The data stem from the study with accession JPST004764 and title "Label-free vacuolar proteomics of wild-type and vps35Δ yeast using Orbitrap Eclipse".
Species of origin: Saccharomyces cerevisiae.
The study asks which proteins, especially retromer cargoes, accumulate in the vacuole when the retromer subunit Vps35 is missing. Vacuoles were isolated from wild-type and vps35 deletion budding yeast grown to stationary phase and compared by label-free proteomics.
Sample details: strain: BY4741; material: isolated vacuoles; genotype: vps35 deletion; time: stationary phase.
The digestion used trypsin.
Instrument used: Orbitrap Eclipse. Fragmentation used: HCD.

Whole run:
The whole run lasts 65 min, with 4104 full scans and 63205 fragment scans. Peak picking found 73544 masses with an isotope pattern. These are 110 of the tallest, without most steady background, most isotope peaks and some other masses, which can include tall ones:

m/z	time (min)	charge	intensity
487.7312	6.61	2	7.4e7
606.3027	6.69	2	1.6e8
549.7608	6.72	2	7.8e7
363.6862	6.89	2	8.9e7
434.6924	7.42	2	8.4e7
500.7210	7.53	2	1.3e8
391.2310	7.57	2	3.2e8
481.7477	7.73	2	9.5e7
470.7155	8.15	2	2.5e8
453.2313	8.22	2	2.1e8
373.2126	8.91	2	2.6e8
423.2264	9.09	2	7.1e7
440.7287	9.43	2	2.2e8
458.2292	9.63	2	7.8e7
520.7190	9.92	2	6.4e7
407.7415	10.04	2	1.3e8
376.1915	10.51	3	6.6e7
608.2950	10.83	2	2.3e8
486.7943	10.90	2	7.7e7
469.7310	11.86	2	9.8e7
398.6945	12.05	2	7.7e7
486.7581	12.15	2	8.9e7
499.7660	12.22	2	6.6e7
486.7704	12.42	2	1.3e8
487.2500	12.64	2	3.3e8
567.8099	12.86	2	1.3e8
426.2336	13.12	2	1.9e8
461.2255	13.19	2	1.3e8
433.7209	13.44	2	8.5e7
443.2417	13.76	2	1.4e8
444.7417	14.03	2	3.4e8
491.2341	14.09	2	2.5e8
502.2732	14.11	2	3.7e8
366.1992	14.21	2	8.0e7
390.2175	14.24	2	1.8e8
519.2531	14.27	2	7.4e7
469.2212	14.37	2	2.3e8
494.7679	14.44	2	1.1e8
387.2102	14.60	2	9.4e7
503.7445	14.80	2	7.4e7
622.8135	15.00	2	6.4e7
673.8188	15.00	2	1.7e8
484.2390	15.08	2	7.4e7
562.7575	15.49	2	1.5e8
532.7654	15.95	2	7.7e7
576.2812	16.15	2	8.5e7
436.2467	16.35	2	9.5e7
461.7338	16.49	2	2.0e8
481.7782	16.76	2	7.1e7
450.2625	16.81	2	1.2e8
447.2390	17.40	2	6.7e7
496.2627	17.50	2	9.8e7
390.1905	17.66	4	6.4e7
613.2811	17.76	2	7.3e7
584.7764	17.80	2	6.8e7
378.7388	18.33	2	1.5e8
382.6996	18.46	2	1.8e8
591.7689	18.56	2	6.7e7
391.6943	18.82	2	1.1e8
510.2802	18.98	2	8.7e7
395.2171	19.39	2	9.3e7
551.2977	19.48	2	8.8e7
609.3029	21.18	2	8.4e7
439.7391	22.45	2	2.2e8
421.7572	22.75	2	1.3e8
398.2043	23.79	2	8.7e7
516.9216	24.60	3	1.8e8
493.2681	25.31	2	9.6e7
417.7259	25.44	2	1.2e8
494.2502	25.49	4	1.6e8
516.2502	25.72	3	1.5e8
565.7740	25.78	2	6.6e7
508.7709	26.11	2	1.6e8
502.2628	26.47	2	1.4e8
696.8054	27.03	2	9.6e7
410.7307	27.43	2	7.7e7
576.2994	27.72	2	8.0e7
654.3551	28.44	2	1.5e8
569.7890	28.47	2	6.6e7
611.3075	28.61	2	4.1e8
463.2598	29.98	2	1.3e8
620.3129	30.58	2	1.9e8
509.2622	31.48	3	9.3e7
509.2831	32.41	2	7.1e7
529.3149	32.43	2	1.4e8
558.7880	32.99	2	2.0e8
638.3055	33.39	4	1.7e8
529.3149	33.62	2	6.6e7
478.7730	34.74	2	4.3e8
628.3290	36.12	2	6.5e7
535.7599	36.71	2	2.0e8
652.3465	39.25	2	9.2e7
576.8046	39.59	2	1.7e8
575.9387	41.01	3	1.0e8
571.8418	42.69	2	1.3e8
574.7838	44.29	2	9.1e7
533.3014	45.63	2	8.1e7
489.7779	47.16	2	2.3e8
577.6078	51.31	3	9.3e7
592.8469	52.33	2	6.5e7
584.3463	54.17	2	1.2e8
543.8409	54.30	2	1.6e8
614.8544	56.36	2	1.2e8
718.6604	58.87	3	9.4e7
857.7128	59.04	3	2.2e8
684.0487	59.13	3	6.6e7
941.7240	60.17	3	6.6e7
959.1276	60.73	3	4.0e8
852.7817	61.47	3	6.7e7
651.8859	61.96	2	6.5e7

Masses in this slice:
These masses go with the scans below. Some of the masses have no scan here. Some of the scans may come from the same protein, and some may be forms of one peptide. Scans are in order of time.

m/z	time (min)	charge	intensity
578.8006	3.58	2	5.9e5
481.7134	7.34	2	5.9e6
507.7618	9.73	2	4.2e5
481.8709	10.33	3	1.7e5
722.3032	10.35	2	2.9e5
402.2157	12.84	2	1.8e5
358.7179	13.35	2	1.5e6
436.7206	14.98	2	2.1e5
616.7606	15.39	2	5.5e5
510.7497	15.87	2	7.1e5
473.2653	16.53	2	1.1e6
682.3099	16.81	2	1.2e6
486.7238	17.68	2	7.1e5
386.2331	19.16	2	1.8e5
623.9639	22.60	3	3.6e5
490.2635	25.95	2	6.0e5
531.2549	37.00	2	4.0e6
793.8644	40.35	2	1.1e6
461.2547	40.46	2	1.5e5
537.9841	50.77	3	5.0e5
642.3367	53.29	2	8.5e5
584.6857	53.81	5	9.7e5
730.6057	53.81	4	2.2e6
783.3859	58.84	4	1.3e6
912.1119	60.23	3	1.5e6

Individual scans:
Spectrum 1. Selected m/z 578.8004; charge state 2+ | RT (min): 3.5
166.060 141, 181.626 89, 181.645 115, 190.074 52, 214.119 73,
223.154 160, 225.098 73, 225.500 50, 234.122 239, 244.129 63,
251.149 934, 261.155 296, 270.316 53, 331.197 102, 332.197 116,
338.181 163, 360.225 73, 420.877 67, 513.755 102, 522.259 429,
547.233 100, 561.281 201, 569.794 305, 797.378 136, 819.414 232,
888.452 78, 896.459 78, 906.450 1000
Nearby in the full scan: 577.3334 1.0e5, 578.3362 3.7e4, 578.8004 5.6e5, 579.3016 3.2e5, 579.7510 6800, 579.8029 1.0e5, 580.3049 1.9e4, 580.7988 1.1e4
Proposed peptides:
* LHSTSEAAVNK [99%]
Protein: Mannan polymerase complexes subunit MNN9 (MNN9, P39107)
Peaks accounted for: internal-VN at 214.119; a2 at 223.154; internal-HS at 225.098; y2-17 at 244.129; b2 at 251.149; y2 at 261.155; b3 at 338.181; y3 at 360.225; y10^2 at 522.259; precursor-18^2 at 569.794; b8 at 797.378; y8 at 819.414; y9 at 906.450

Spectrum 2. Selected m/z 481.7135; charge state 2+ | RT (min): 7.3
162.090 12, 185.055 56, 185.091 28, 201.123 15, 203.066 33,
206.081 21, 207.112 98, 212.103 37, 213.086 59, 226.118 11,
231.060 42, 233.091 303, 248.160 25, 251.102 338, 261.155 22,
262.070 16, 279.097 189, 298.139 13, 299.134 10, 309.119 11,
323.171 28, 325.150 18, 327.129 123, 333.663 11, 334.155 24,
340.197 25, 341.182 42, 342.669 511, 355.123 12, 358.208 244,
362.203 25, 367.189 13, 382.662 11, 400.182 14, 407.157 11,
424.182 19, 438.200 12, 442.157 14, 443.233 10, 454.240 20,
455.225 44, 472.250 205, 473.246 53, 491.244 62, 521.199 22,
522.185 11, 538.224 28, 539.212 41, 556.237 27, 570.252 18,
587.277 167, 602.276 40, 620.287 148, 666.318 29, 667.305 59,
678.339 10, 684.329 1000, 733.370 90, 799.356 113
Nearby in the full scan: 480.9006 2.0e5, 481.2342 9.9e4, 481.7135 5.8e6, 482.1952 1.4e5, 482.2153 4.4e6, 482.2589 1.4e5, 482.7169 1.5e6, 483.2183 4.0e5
Proposed peptides:
* YDPDNPNK [99%]
Protein: Vacuolar cation-chloride cotransporter 1 (VHC1, P38329)
Peaks accounted for: internal-DP-28 at 185.091; internal-NP at 212.103; internal-DP at 213.086; a2 at 251.102; y2 at 261.155; b2 at 279.097; internal-PDN at 327.129; y6-18^2 at 333.663; y6-17^2 at 334.155; y3-18 at 340.197; y3-17 at 341.182; y6^2 at 342.669; y3 at 358.208; y7^2 at 400.182; internal-PDNP at 424.182; internal-DPDN at 442.157; y4-18 at 454.240; y4-17 at 455.225; y4 at 472.250; internal-PDNPN at 538.224; y5-17 at 570.252; y5 at 587.277; y6-18 at 666.318; y6-17 at 667.305; y6 at 684.329; y7 at 799.356

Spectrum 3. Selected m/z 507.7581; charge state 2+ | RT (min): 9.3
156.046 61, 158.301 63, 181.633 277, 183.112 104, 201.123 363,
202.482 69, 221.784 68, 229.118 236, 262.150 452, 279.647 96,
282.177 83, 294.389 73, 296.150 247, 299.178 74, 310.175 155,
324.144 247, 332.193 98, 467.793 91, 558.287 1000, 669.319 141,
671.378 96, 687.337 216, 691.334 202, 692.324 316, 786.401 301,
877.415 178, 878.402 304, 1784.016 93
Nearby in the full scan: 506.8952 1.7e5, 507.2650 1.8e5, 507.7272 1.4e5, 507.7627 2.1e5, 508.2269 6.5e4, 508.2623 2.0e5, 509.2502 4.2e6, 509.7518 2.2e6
Proposed peptides:
* EVVEPEQGK [99%]
Protein: ATPase histone chaperone YTA7 (YTA7, P40340)
Peaks accounted for: a2 at 201.123; b2 at 229.118; y5^2 at 279.647; b3-18 at 310.175; y3 at 332.193; y5 at 558.287; y6-18 at 669.319; y6 at 687.337; y7 at 786.401

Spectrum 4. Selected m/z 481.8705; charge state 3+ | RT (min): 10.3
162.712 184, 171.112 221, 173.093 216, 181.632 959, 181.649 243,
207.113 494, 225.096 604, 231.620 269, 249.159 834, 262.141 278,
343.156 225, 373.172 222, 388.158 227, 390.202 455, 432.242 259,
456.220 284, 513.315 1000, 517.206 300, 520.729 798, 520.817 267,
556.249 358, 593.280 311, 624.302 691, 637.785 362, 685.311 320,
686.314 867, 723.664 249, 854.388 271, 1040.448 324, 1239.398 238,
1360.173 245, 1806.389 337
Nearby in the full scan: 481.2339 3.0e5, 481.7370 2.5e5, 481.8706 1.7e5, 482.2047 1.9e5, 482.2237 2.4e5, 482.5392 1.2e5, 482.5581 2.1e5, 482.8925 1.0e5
Proposed peptides:
* SHYESSESFQDK [99%]
Protein: Thiosulfate sulfurtransferase TUM1 (TUM1, Q08686)
Peaks accounted for: b2 at 225.096; y2 at 262.141; y3-17 at 373.172; b3 at 388.158; y3 at 390.202; b4 at 517.206; y5 at 624.302

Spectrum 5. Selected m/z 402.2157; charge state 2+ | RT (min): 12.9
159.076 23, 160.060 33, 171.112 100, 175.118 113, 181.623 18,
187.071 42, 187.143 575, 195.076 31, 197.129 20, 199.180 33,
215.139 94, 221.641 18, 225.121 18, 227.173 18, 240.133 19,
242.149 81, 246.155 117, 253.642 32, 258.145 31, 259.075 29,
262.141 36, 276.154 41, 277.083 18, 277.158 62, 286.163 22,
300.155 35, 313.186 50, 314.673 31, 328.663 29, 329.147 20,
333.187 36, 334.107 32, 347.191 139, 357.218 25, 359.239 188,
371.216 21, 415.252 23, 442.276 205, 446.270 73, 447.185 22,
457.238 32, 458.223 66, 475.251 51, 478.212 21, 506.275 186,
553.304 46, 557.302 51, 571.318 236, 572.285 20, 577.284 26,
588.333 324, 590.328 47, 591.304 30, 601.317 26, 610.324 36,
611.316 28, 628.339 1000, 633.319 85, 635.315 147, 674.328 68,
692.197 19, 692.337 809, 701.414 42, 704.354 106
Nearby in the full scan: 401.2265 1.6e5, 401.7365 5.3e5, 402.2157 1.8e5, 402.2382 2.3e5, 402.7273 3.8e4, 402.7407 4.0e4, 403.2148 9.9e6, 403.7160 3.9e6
Proposed peptides:
* VEESLAR [85%]
* something unlisted [15%]
Protein: NEDD8-activating enzyme E1 regulatory subunit (ULA1, Q12059)
Peaks accounted for: y1 at 175.118; y2 at 246.155; y3 at 359.239; y4 at 446.270; y5-18 at 557.302; y6 at 704.354
Probably mixed in: LGEM(+15.99)IAR/2 at m/z 403.21, with b2 at 171.112; b3 at 300.155; y4 at 506.275; y5 at 635.315; y6 at 692.337

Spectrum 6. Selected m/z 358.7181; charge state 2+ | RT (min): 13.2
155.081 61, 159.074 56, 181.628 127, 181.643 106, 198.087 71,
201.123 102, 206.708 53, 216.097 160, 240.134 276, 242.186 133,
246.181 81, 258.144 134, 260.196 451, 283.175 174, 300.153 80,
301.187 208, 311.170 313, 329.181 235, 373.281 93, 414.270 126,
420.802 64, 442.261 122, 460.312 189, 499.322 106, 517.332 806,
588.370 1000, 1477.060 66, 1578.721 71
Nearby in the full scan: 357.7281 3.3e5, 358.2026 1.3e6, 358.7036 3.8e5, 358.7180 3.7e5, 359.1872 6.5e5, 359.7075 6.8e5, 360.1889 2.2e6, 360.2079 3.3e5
Proposed peptides:
* GAAGSLLK [98%]
Protein: Vacuolar cation-chloride cotransporter 1 (VHC1, P38329)
Peaks accounted for: internal-AGS-18 at 198.087; internal-SL at 201.123; internal-AGS at 216.097; internal-GSL-18 at 240.134; y2-18 at 242.186; internal-GSL at 258.144; y2 at 260.196; internal-AGSL at 329.181; y3 at 373.281; y4 at 460.312; y5-18 at 499.322; y5 at 517.332; y6 at 588.370

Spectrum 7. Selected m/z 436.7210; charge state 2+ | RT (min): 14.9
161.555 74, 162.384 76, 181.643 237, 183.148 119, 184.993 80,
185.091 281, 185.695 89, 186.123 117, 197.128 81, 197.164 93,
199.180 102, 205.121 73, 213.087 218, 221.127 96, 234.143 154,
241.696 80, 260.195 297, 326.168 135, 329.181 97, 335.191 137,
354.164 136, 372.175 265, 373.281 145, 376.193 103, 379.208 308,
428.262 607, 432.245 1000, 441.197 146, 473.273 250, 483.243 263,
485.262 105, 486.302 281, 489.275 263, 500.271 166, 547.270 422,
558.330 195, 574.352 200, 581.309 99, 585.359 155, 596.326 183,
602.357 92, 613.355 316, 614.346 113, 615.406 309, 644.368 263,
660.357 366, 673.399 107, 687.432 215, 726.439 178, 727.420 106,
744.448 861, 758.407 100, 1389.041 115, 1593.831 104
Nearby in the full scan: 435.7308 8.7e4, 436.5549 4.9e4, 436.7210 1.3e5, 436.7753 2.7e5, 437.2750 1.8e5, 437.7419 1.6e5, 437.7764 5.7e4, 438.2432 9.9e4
Proposed peptides:
* DPLDPTSK [99%]
Protein: Elongation factor 2 (EFT1, P32324)
Peaks accounted for: a2 at 185.091; b2 at 213.087; y2 at 234.143; b3 at 326.168; y3 at 335.191; y7^2 at 379.208; y4 at 432.245; b4 at 441.197; y5 at 547.270; y6 at 660.357

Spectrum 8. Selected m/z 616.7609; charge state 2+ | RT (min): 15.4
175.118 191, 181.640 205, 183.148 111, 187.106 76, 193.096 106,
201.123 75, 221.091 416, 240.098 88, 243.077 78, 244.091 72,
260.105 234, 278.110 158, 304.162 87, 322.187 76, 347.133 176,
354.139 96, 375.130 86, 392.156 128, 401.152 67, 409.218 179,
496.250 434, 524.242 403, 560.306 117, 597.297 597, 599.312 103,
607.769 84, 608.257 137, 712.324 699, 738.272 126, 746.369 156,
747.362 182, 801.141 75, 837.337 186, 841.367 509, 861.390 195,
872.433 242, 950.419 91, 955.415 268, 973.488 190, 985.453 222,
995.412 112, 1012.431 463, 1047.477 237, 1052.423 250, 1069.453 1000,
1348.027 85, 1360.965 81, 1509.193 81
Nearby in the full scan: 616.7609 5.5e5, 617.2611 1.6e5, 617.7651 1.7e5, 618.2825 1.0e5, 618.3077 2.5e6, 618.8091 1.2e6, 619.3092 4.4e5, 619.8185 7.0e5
Proposed peptides:
* YGGNEDTSSFR [99%]
Protein: ATPase histone chaperone YTA7 (YTA7, P40340)
Peaks accounted for: y1 at 175.118; a2 at 193.096; b2 at 221.091; internal-NE at 244.091; b3-18 at 260.105; b3 at 278.110; y2 at 322.187; b4-17 at 375.130; b4 at 392.156; y3 at 409.218; y4 at 496.250; y5 at 597.297; y6 at 712.324; y7 at 841.367; y8 at 955.415; y9-17 at 995.412; y9 at 1012.431; y10-17 at 1052.423; y10 at 1069.453

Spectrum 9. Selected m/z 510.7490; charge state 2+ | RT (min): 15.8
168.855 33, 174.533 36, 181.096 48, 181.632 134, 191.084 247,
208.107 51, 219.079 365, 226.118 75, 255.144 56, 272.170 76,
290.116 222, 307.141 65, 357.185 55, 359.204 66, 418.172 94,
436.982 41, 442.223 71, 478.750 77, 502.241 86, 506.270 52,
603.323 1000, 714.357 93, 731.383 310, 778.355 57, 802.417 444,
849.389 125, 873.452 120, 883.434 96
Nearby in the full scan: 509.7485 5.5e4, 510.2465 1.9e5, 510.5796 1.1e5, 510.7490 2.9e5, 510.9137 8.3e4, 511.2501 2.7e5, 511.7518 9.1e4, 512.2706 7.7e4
Proposed peptides:
* M(+15.99)AAQPFSPR [99%]
Protein: Uncharacterized plasma membrane protein YNL194C (YNL194C, P40169)
Peaks accounted for: a2 at 191.084; b2 at 219.079; b3-64 at 226.118; y2-17 at 255.144; y2 at 272.170; b3 at 290.116; y6-18^2 at 357.185; y3 at 359.204; b4 at 418.172; precursor-64^2 at 478.750; y4 at 506.270; y5 at 603.323; y6-17 at 714.357; y6 at 731.383; y7 at 802.417; y8 at 873.452

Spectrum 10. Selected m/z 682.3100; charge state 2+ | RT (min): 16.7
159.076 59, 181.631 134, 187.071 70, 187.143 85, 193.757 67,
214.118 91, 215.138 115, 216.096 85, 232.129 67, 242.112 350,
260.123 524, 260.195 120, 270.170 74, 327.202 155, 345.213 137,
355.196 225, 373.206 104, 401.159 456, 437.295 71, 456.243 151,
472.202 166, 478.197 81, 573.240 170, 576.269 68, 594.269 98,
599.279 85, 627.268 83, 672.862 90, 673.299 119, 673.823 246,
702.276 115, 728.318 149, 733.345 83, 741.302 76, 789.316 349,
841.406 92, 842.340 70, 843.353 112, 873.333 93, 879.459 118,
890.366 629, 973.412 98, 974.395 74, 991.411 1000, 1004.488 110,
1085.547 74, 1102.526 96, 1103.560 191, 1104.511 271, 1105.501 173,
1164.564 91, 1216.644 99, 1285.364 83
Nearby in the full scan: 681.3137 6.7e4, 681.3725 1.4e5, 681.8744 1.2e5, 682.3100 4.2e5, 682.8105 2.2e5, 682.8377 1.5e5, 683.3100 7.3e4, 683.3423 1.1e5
Proposed peptides:
* TGTLTTSETAHNM [99%]
Protein: Elongation factor 2 (EFT1, P32324)
Peaks accounted for: b2 at 159.076; internal-TL-28 at 187.143; internal-TL at 215.138; a3 at 232.129; b3-18 at 242.112; b3 at 260.123; a4 at 345.213; b4-18 at 355.196; b4 at 373.206; y3 at 401.159; b5-18 at 456.243; y4 at 472.202; y5 at 573.240; y11-18^2 at 594.269; b12-17^2 at 599.279; precursor-18^2 at 673.299; y6 at 702.276; y7 at 789.316; y8-17 at 873.333; y8 at 890.366; y9-18 at 973.412; y9-17 at 974.395; y9 at 991.411

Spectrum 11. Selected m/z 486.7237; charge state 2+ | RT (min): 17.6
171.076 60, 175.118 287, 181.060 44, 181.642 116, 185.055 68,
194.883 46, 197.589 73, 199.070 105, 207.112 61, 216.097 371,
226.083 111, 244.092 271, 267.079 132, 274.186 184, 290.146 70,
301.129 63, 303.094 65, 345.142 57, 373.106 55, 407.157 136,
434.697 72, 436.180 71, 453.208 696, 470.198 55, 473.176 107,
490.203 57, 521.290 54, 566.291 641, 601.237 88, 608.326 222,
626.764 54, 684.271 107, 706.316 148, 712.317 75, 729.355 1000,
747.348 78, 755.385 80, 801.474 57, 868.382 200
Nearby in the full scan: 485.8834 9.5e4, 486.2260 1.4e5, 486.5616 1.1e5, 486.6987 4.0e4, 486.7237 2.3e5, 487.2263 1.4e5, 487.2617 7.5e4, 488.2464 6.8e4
Proposed peptides:
* NEYIYDR [99%]
Protein: Uncharacterized plasma membrane protein YNL194C (YNL194C, P40169)
Peaks accounted for: y1 at 175.118; a2 at 216.097; b2-18 at 226.083; b2 at 244.092; y2 at 290.146; b3 at 407.157; y3-17 at 436.180; y3 at 453.208; y4 at 566.291; y5 at 729.355

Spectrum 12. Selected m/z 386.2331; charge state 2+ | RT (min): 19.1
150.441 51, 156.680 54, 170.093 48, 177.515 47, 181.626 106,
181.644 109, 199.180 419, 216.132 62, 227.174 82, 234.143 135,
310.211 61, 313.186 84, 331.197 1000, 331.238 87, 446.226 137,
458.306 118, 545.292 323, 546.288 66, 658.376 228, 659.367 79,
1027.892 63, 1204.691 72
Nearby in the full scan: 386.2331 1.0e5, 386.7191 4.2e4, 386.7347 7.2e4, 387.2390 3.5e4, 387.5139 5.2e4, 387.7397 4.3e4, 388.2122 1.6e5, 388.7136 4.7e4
Proposed peptides:
* LLVDPSK [99%]
Protein: ATPase histone chaperone YTA7 (YTA7, P40340)
Peaks accounted for: a2 at 199.180; y2-18 at 216.132; b2 at 227.174; y2 at 234.143; y3-18 at 313.186; y3 at 331.197; y4 at 446.226; y5 at 545.292; y6 at 658.376

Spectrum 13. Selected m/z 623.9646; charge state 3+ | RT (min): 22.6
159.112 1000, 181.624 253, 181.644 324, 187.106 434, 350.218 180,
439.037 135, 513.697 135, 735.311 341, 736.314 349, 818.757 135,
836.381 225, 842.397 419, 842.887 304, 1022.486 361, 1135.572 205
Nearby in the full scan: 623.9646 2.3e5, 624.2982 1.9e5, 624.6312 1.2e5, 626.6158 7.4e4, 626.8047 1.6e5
Proposed peptides:
* SVVIHAGQDDLGKGDTEE [60%]
* something unlisted [40%]
Protein: Superoxide dismutase [Cu-Zn] (SOD1, P00445), if the peptide is right
Peaks accounted for: a2 at 159.112; b2 at 187.106; internal-VIH at 350.218; y7 at 735.311; y14^2 at 736.314; y16^2 at 842.397; b10 at 1022.486; b11 at 1135.572

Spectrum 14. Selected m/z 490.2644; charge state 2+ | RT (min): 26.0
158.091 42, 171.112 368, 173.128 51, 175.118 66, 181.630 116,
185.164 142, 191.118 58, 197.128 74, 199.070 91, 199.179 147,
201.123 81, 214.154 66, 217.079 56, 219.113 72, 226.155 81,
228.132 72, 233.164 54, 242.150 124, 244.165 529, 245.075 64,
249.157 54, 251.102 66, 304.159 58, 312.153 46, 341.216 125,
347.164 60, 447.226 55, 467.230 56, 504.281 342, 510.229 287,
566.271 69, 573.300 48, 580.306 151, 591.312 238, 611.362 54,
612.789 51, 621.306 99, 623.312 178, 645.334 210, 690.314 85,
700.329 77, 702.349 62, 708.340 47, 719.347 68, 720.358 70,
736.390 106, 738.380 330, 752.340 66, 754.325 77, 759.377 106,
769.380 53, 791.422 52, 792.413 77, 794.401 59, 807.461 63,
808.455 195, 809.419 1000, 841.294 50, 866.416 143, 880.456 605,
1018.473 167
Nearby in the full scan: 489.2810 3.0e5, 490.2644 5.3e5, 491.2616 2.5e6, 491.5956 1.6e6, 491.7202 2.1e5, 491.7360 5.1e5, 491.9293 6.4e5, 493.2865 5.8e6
Proposed peptides:
* VAAFSPYPK [99%]
Protein: Thiosulfate sulfurtransferase TUM1 (TUM1, Q08686)
Peaks accounted for: b2 at 171.112; internal-AF-28 at 191.118; a3 at 214.154; internal-AF at 219.113; y2-18 at 226.155; b3 at 242.150; y2 at 244.165; y4 at 504.281; b6 at 573.300; y5 at 591.312; y6 at 738.380; y7 at 809.419; y8 at 880.456

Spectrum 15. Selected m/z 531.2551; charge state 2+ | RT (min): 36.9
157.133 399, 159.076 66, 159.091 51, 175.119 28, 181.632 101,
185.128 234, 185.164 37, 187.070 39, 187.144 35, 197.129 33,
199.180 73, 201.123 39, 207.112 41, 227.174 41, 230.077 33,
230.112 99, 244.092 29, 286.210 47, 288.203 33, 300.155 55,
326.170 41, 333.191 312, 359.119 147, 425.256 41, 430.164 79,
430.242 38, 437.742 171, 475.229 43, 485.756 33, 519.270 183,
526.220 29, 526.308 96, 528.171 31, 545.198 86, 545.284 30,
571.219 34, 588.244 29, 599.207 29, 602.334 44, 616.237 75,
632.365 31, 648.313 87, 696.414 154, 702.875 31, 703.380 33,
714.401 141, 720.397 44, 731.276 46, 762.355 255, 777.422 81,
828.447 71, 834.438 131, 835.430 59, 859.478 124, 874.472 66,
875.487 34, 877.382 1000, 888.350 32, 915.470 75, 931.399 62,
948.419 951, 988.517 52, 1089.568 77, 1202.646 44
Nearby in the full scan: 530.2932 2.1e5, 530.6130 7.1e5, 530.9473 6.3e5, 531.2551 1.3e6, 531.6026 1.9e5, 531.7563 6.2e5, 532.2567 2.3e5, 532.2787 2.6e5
Proposed peptides:
* LADNEWWK [99%]
Protein: Vacuolar cation-chloride cotransporter 1 (VHC1, P38329)
Peaks accounted for: a2 at 157.133; Imm-W at 159.091; b2 at 185.128; internal-AD at 187.070; internal-DN at 230.077; internal-NE at 244.092; b3 at 300.155; y2 at 333.191; internal-DNE at 359.119; y3 at 519.270; internal-DNEW at 545.198; y4 at 648.313; y5 at 762.355; y6 at 877.382; y7-17 at 931.399; y7 at 948.419
Probably mixed in: SATQLTEYGLTHLR/3 at m/z 530.61, with b2 at 159.076; y1 at 175.119; y2 at 288.203; y4 at 526.308; y6 at 696.414; y7 at 859.478; y8 at 988.517; y9 at 1089.568; y10 at 1202.646

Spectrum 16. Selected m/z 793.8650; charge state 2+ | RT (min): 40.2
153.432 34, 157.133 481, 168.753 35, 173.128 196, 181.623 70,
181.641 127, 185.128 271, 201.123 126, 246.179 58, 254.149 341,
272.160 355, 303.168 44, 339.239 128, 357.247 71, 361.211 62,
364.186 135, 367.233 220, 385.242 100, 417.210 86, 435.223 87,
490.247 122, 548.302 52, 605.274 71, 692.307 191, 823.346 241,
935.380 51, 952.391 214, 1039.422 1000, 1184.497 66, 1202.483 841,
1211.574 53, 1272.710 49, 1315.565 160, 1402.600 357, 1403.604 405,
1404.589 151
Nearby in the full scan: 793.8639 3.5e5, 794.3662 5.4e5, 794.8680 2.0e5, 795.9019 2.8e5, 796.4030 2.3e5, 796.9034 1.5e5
Proposed peptides:
* AISLYSEMSDEDVK [99%]
Protein: Elongation factor 2 (EFT1, P32324)
Peaks accounted for: a2 at 157.133; internal-IS-28 at 173.128; b2 at 185.128; internal-IS at 201.123; y2 at 246.179; b3-18 at 254.149; b3 at 272.160; a4 at 357.247; y3 at 361.211; internal-SLY at 364.186; b4-18 at 367.233; b4 at 385.242; y4 at 490.247; b5 at 548.302; y5 at 605.274; y6 at 692.307; y7 at 823.346; y8 at 952.391; y9 at 1039.422; y10 at 1202.483; y11 at 1315.565; y12 at 1402.600; y12 isotope at 1403.604

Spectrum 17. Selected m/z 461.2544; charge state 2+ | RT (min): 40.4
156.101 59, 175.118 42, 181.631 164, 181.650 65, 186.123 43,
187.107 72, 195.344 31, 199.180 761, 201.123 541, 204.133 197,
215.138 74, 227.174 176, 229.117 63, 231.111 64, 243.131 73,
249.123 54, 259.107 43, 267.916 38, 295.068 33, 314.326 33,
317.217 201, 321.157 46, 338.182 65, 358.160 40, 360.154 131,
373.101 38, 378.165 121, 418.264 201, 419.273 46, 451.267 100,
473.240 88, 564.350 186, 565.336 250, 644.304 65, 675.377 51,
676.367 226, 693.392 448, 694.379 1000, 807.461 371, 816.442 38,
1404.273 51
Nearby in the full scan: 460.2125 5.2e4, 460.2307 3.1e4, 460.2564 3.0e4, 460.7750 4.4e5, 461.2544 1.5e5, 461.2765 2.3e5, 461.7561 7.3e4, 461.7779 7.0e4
Proposed peptides:
* DIELIYR [99%]
Protein: ATPase histone chaperone YTA7 (YTA7, P40340)
Peaks accounted for: y1 at 175.118; a2 at 201.123; b2 at 229.117; y2-17 at 321.157; y2 at 338.182; b3 at 358.160; y3 at 451.267; y4 at 564.350; y5-18 at 675.377; y5-17 at 676.367; y5 at 693.392

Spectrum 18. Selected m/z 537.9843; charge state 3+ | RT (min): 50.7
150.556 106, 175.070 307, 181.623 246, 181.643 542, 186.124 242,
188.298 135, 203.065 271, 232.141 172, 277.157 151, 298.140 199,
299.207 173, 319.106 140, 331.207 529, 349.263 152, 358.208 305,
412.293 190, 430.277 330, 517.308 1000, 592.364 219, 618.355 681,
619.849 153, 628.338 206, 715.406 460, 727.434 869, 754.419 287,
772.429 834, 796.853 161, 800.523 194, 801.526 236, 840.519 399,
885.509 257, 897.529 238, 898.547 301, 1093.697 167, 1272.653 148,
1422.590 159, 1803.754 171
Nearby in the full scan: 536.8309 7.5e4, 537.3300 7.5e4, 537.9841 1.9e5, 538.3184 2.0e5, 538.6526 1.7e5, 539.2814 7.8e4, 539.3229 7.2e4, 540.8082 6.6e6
Proposed peptides:
* DSLIK(+57.02)LIGPTSVVGR [75%]
* something unlisted [25%]
Protein: Superoxide dismutase [Cu-Zn] (SOD1, P00445), if the peptide is right
Peaks accounted for: a2 at 175.070; b2 at 203.065; y2 at 232.141; b3-18 at 298.140; internal-IK(+57.02) at 299.207; y3 at 331.207; y7^2 at 358.208; internal-LIK(+57.02) at 412.293; y4 at 430.277; y5 at 517.308; y11^2 at 592.364; y6 at 618.355; y7 at 715.406; b6 at 727.434; y8-18 at 754.419; y8 at 772.429; b7 at 840.519; y9 at 885.509; b8 at 897.529

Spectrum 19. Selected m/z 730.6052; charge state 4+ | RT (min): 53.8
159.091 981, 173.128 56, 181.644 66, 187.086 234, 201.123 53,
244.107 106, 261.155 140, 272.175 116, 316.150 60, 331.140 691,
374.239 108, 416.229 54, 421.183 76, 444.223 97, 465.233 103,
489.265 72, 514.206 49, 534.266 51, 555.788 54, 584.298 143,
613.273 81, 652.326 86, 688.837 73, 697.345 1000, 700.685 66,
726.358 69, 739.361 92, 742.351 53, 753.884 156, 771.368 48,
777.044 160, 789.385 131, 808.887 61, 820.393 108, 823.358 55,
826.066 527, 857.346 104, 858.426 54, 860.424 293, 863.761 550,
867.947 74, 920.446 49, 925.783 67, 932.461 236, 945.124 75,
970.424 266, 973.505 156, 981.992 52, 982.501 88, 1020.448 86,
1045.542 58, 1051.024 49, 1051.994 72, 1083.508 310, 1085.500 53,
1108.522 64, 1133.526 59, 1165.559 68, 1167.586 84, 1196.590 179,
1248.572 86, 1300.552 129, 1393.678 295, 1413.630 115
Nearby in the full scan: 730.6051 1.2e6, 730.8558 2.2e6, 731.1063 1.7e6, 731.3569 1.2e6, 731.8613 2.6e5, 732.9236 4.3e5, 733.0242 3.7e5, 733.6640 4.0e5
Proposed peptides:
* SGWLFNDHVEDIIPEGHIAHYDLNK [99%]
Protein: Mannan polymerase complexes subunit MNN9 (MNN9, P39107)
Peaks accounted for: Imm-W at 159.091; internal-GW at 244.107; y2 at 261.155; b3 at 331.140; y3 at 374.239; a4 at 416.229; internal-PEGH at 421.183; b4 at 444.223; y12^3 at 465.233; y4 at 489.265; internal-FNDH at 514.206; internal-PEGHI at 534.266; y9^2 at 555.788; y10^2 at 584.298; y5 at 652.326; y12-17^2 at 688.837; y12^2 at 697.345; y18^3 at 700.685; y13^2 at 753.884; y6-18 at 771.368; y20^3 at 777.044; y6 at 789.385; y21^3 at 826.066; y7 at 860.424; y22^3 at 863.761; y15^2 at 867.947; y23^3 at 925.783; y16^2 at 932.461; y8 at 973.505; y17^2 at 981.992; y17^2 isotope at 982.501; y10 at 1167.586; b11 at 1300.552; y12 at 1393.678; b12 at 1413.630

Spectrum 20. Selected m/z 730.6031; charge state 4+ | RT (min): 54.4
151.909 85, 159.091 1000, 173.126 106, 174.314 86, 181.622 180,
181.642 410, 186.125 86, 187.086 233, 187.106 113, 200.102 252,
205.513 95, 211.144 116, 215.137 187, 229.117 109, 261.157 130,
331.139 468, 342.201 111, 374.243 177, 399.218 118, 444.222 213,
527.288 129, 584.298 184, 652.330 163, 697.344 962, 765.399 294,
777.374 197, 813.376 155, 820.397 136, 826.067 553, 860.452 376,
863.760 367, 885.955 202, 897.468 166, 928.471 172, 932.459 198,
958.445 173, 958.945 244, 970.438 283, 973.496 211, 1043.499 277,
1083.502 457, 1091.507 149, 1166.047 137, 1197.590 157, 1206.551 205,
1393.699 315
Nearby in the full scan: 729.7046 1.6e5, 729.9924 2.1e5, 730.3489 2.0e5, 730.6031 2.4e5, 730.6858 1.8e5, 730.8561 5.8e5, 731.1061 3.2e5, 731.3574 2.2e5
The same precursor as scan 19. The peaks in common include scan 19's y5, y8, y10^2, y12, y12^2, y16^2, y21^3 and y22^3.
Proposed peptides:
* SGWLFNDHVEDIIPEGHIAHYDLNK [90%]
Protein: Mannan polymerase complexes subunit MNN9 (MNN9, P39107)
Peaks accounted for: Imm-W at 159.091; internal-IP at 211.144; internal-VE at 229.117; y2 at 261.157; b3 at 331.139; internal-DII at 342.201; y3 at 374.243; b4 at 444.222; y10^2 at 584.298; y5 at 652.330; y12^2 at 697.344; y21^3 at 826.067; y22^3 at 863.760; y16^2 at 932.459; y8 at 973.496; y12 at 1393.699

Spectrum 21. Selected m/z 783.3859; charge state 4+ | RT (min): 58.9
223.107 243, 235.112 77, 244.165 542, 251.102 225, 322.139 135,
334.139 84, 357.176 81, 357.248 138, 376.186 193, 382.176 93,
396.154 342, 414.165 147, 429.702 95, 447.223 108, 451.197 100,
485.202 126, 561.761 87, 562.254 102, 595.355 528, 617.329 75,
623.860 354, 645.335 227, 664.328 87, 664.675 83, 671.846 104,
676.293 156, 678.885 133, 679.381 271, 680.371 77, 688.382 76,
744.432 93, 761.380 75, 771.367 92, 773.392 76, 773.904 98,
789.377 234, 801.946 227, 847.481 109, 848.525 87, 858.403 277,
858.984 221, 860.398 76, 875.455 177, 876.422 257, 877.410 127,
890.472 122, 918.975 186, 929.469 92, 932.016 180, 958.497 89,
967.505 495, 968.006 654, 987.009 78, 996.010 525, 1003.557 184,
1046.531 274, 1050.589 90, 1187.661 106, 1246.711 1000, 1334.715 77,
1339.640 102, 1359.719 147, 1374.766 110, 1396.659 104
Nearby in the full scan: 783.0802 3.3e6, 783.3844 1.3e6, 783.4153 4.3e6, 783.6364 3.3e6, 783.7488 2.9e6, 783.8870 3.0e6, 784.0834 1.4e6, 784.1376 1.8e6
Proposed peptides:
* SPFTEGGISYTGPSWQTFHDNLLPHLTK [90%]
Protein: Vacuolar cation-chloride cotransporter 1 (VHC1, P38329)
Peaks accounted for: internal-YTG at 322.139; internal-EGGI at 357.176; b5 at 562.254; y5 at 595.355; y16^3 at 645.335; b7 at 676.293; a8 at 761.380; b8-18 at 771.367; y13-17^2 at 773.904; b8 at 789.377; b9-18 at 858.403; y14^2 at 875.455; b9 at 876.422; y15^2 at 918.975; y16-18^2 at 958.497; y16^2 at 967.505; y16^2 isotope at 968.006; y17-18^2 at 987.009; y17^2 at 996.010; y18^2 at 1046.531; y9 at 1050.589; y10 at 1187.661; y11 at 1334.715

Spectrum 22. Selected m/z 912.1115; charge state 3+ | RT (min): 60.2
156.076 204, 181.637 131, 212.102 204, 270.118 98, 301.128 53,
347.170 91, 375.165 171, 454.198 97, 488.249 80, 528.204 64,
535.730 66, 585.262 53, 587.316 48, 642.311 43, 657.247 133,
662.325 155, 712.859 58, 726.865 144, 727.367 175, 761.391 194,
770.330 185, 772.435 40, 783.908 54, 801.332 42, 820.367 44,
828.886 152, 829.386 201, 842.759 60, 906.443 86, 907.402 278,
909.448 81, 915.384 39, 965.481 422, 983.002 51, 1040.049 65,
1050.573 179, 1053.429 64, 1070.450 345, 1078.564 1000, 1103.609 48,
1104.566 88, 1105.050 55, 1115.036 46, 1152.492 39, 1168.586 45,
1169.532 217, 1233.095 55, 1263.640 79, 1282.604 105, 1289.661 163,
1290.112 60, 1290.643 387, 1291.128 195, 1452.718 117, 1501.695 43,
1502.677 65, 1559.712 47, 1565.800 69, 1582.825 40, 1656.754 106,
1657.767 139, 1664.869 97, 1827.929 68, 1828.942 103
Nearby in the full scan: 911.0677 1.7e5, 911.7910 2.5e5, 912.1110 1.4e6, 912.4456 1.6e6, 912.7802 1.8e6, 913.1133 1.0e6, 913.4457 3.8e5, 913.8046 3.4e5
Proposed peptides:
* RLNYDVFGLPNYLVYHIEEENH [99%]
Protein: Mannan polymerase complexes subunit MNN9 (MNN9, P39107)
Peaks accounted for: y1 at 156.076; internal-PN at 212.102; y2 at 270.118; internal-YH at 301.128; internal-PNY at 375.165; y7^2 at 454.198; internal-LPNY at 488.249; y4 at 528.204; y8^2 at 535.730; y9^2 at 585.262; internal-PNYLV at 587.316; y5 at 657.247; b5 at 662.325; b12^2 at 726.865; b12^2 isotope at 727.367; b6 at 761.391; y6 at 770.330; y13-17^2 at 820.367; y13^2 at 828.886; y13^2 isotope at 829.386; precursor-17^3 at 906.443; b8 at 965.481; b16^2 at 983.002; a9 at 1050.573; y8-17 at 1053.429; y8 at 1070.450; b9 at 1078.564; y9-17 at 1152.492; b19^2 at 1168.586; y9 at 1169.532; b20^2 at 1233.095; y10 at 1282.604; b11 at 1289.661; b21^2 at 1290.112; b12 at 1452.718; y12 at 1559.712; b13 at 1565.800; y13 at 1656.754; y13 isotope at 1657.767; b14 at 1664.869; b15 at 1827.929; b15 isotope at 1828.942

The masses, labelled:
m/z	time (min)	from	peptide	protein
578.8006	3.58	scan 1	LHSTSEAAVNK	MNN9
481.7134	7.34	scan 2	YDPDNPNK	VHC1
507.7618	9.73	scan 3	EVVEPEQGK	YTA7
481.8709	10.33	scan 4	SHYESSESFQDK	TUM1
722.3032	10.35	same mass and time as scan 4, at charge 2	SHYESSESFQDK	TUM1
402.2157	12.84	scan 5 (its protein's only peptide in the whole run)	VEESLAR	ULA1 (rests on one peptide)
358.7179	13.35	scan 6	GAAGSLLK	VHC1
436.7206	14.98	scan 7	DPLDPTSK	EFT1
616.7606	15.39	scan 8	YGGNEDTSSFR	YTA7
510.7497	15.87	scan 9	M(+15.99)AAQPFSPR	YNL194C
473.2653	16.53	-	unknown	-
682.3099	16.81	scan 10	TGTLTTSETAHNM	EFT1
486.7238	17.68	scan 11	NEYIYDR	YNL194C
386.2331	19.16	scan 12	LLVDPSK	YTA7
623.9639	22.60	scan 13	SVVIHAGQDDLGKGDTEE (uncertain)	SOD1, if the peptide is right
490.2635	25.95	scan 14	VAAFSPYPK	TUM1
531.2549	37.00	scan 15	LADNEWWK	VHC1
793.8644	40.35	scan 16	AISLYSEMSDEDVK	EFT1
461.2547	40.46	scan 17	DIELIYR	YTA7
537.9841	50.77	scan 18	DSLIK(+57.02)LIGPTSVVGR (uncertain)	SOD1, if the peptide is right
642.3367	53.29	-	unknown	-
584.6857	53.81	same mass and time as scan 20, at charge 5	SGWLFNDHVEDIIPEGHIAHYDLNK	MNN9
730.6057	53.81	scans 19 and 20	SGWLFNDHVEDIIPEGHIAHYDLNK	MNN9
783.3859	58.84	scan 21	SPFTEGGISYTGPSWQTFHDNLLPHLTK	VHC1
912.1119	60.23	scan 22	RLNYDVFGLPNYLVYHIEEENH	MNN9

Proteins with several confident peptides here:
- Scans 1, 19, 20 and 22: 3 peptides of Mannan polymerase complexes subunit MNN9 (MNN9, P39107). These scans cover residues 79-114 and 374-395 of its 395 residues.
- Scans 2, 6, 15 and 21: 4 peptides of Vacuolar cation-chloride cotransporter 1 (VHC1, P38329). These scans cover residues 53-60, 244-279 and 847-854 of its 1120 residues.
- Scans 3, 8, 12 and 17: 4 peptides of ATPase histone chaperone YTA7 (YTA7, P40340). These scans cover residues 652-658, 744-754, 1067-1073 and 1306-1314 of its 1379 residues.
- Scans 4 and 14: 2 peptides of Thiosulfate sulfurtransferase TUM1 (TUM1, Q08686). These scans cover residues 140-160 of its 304 residues.
- Scans 7, 10 and 16: 3 peptides of Elongation factor 2 (EFT1, P32324). These scans cover residues 74-87, 466-478 and 807-814 of its 842 residues.
- Scans 9 and 11: 2 peptides of Uncharacterized plasma membrane protein YNL194C (YNL194C, P40169). These scans cover residues 79-87 and 217-223 of its 301 residues.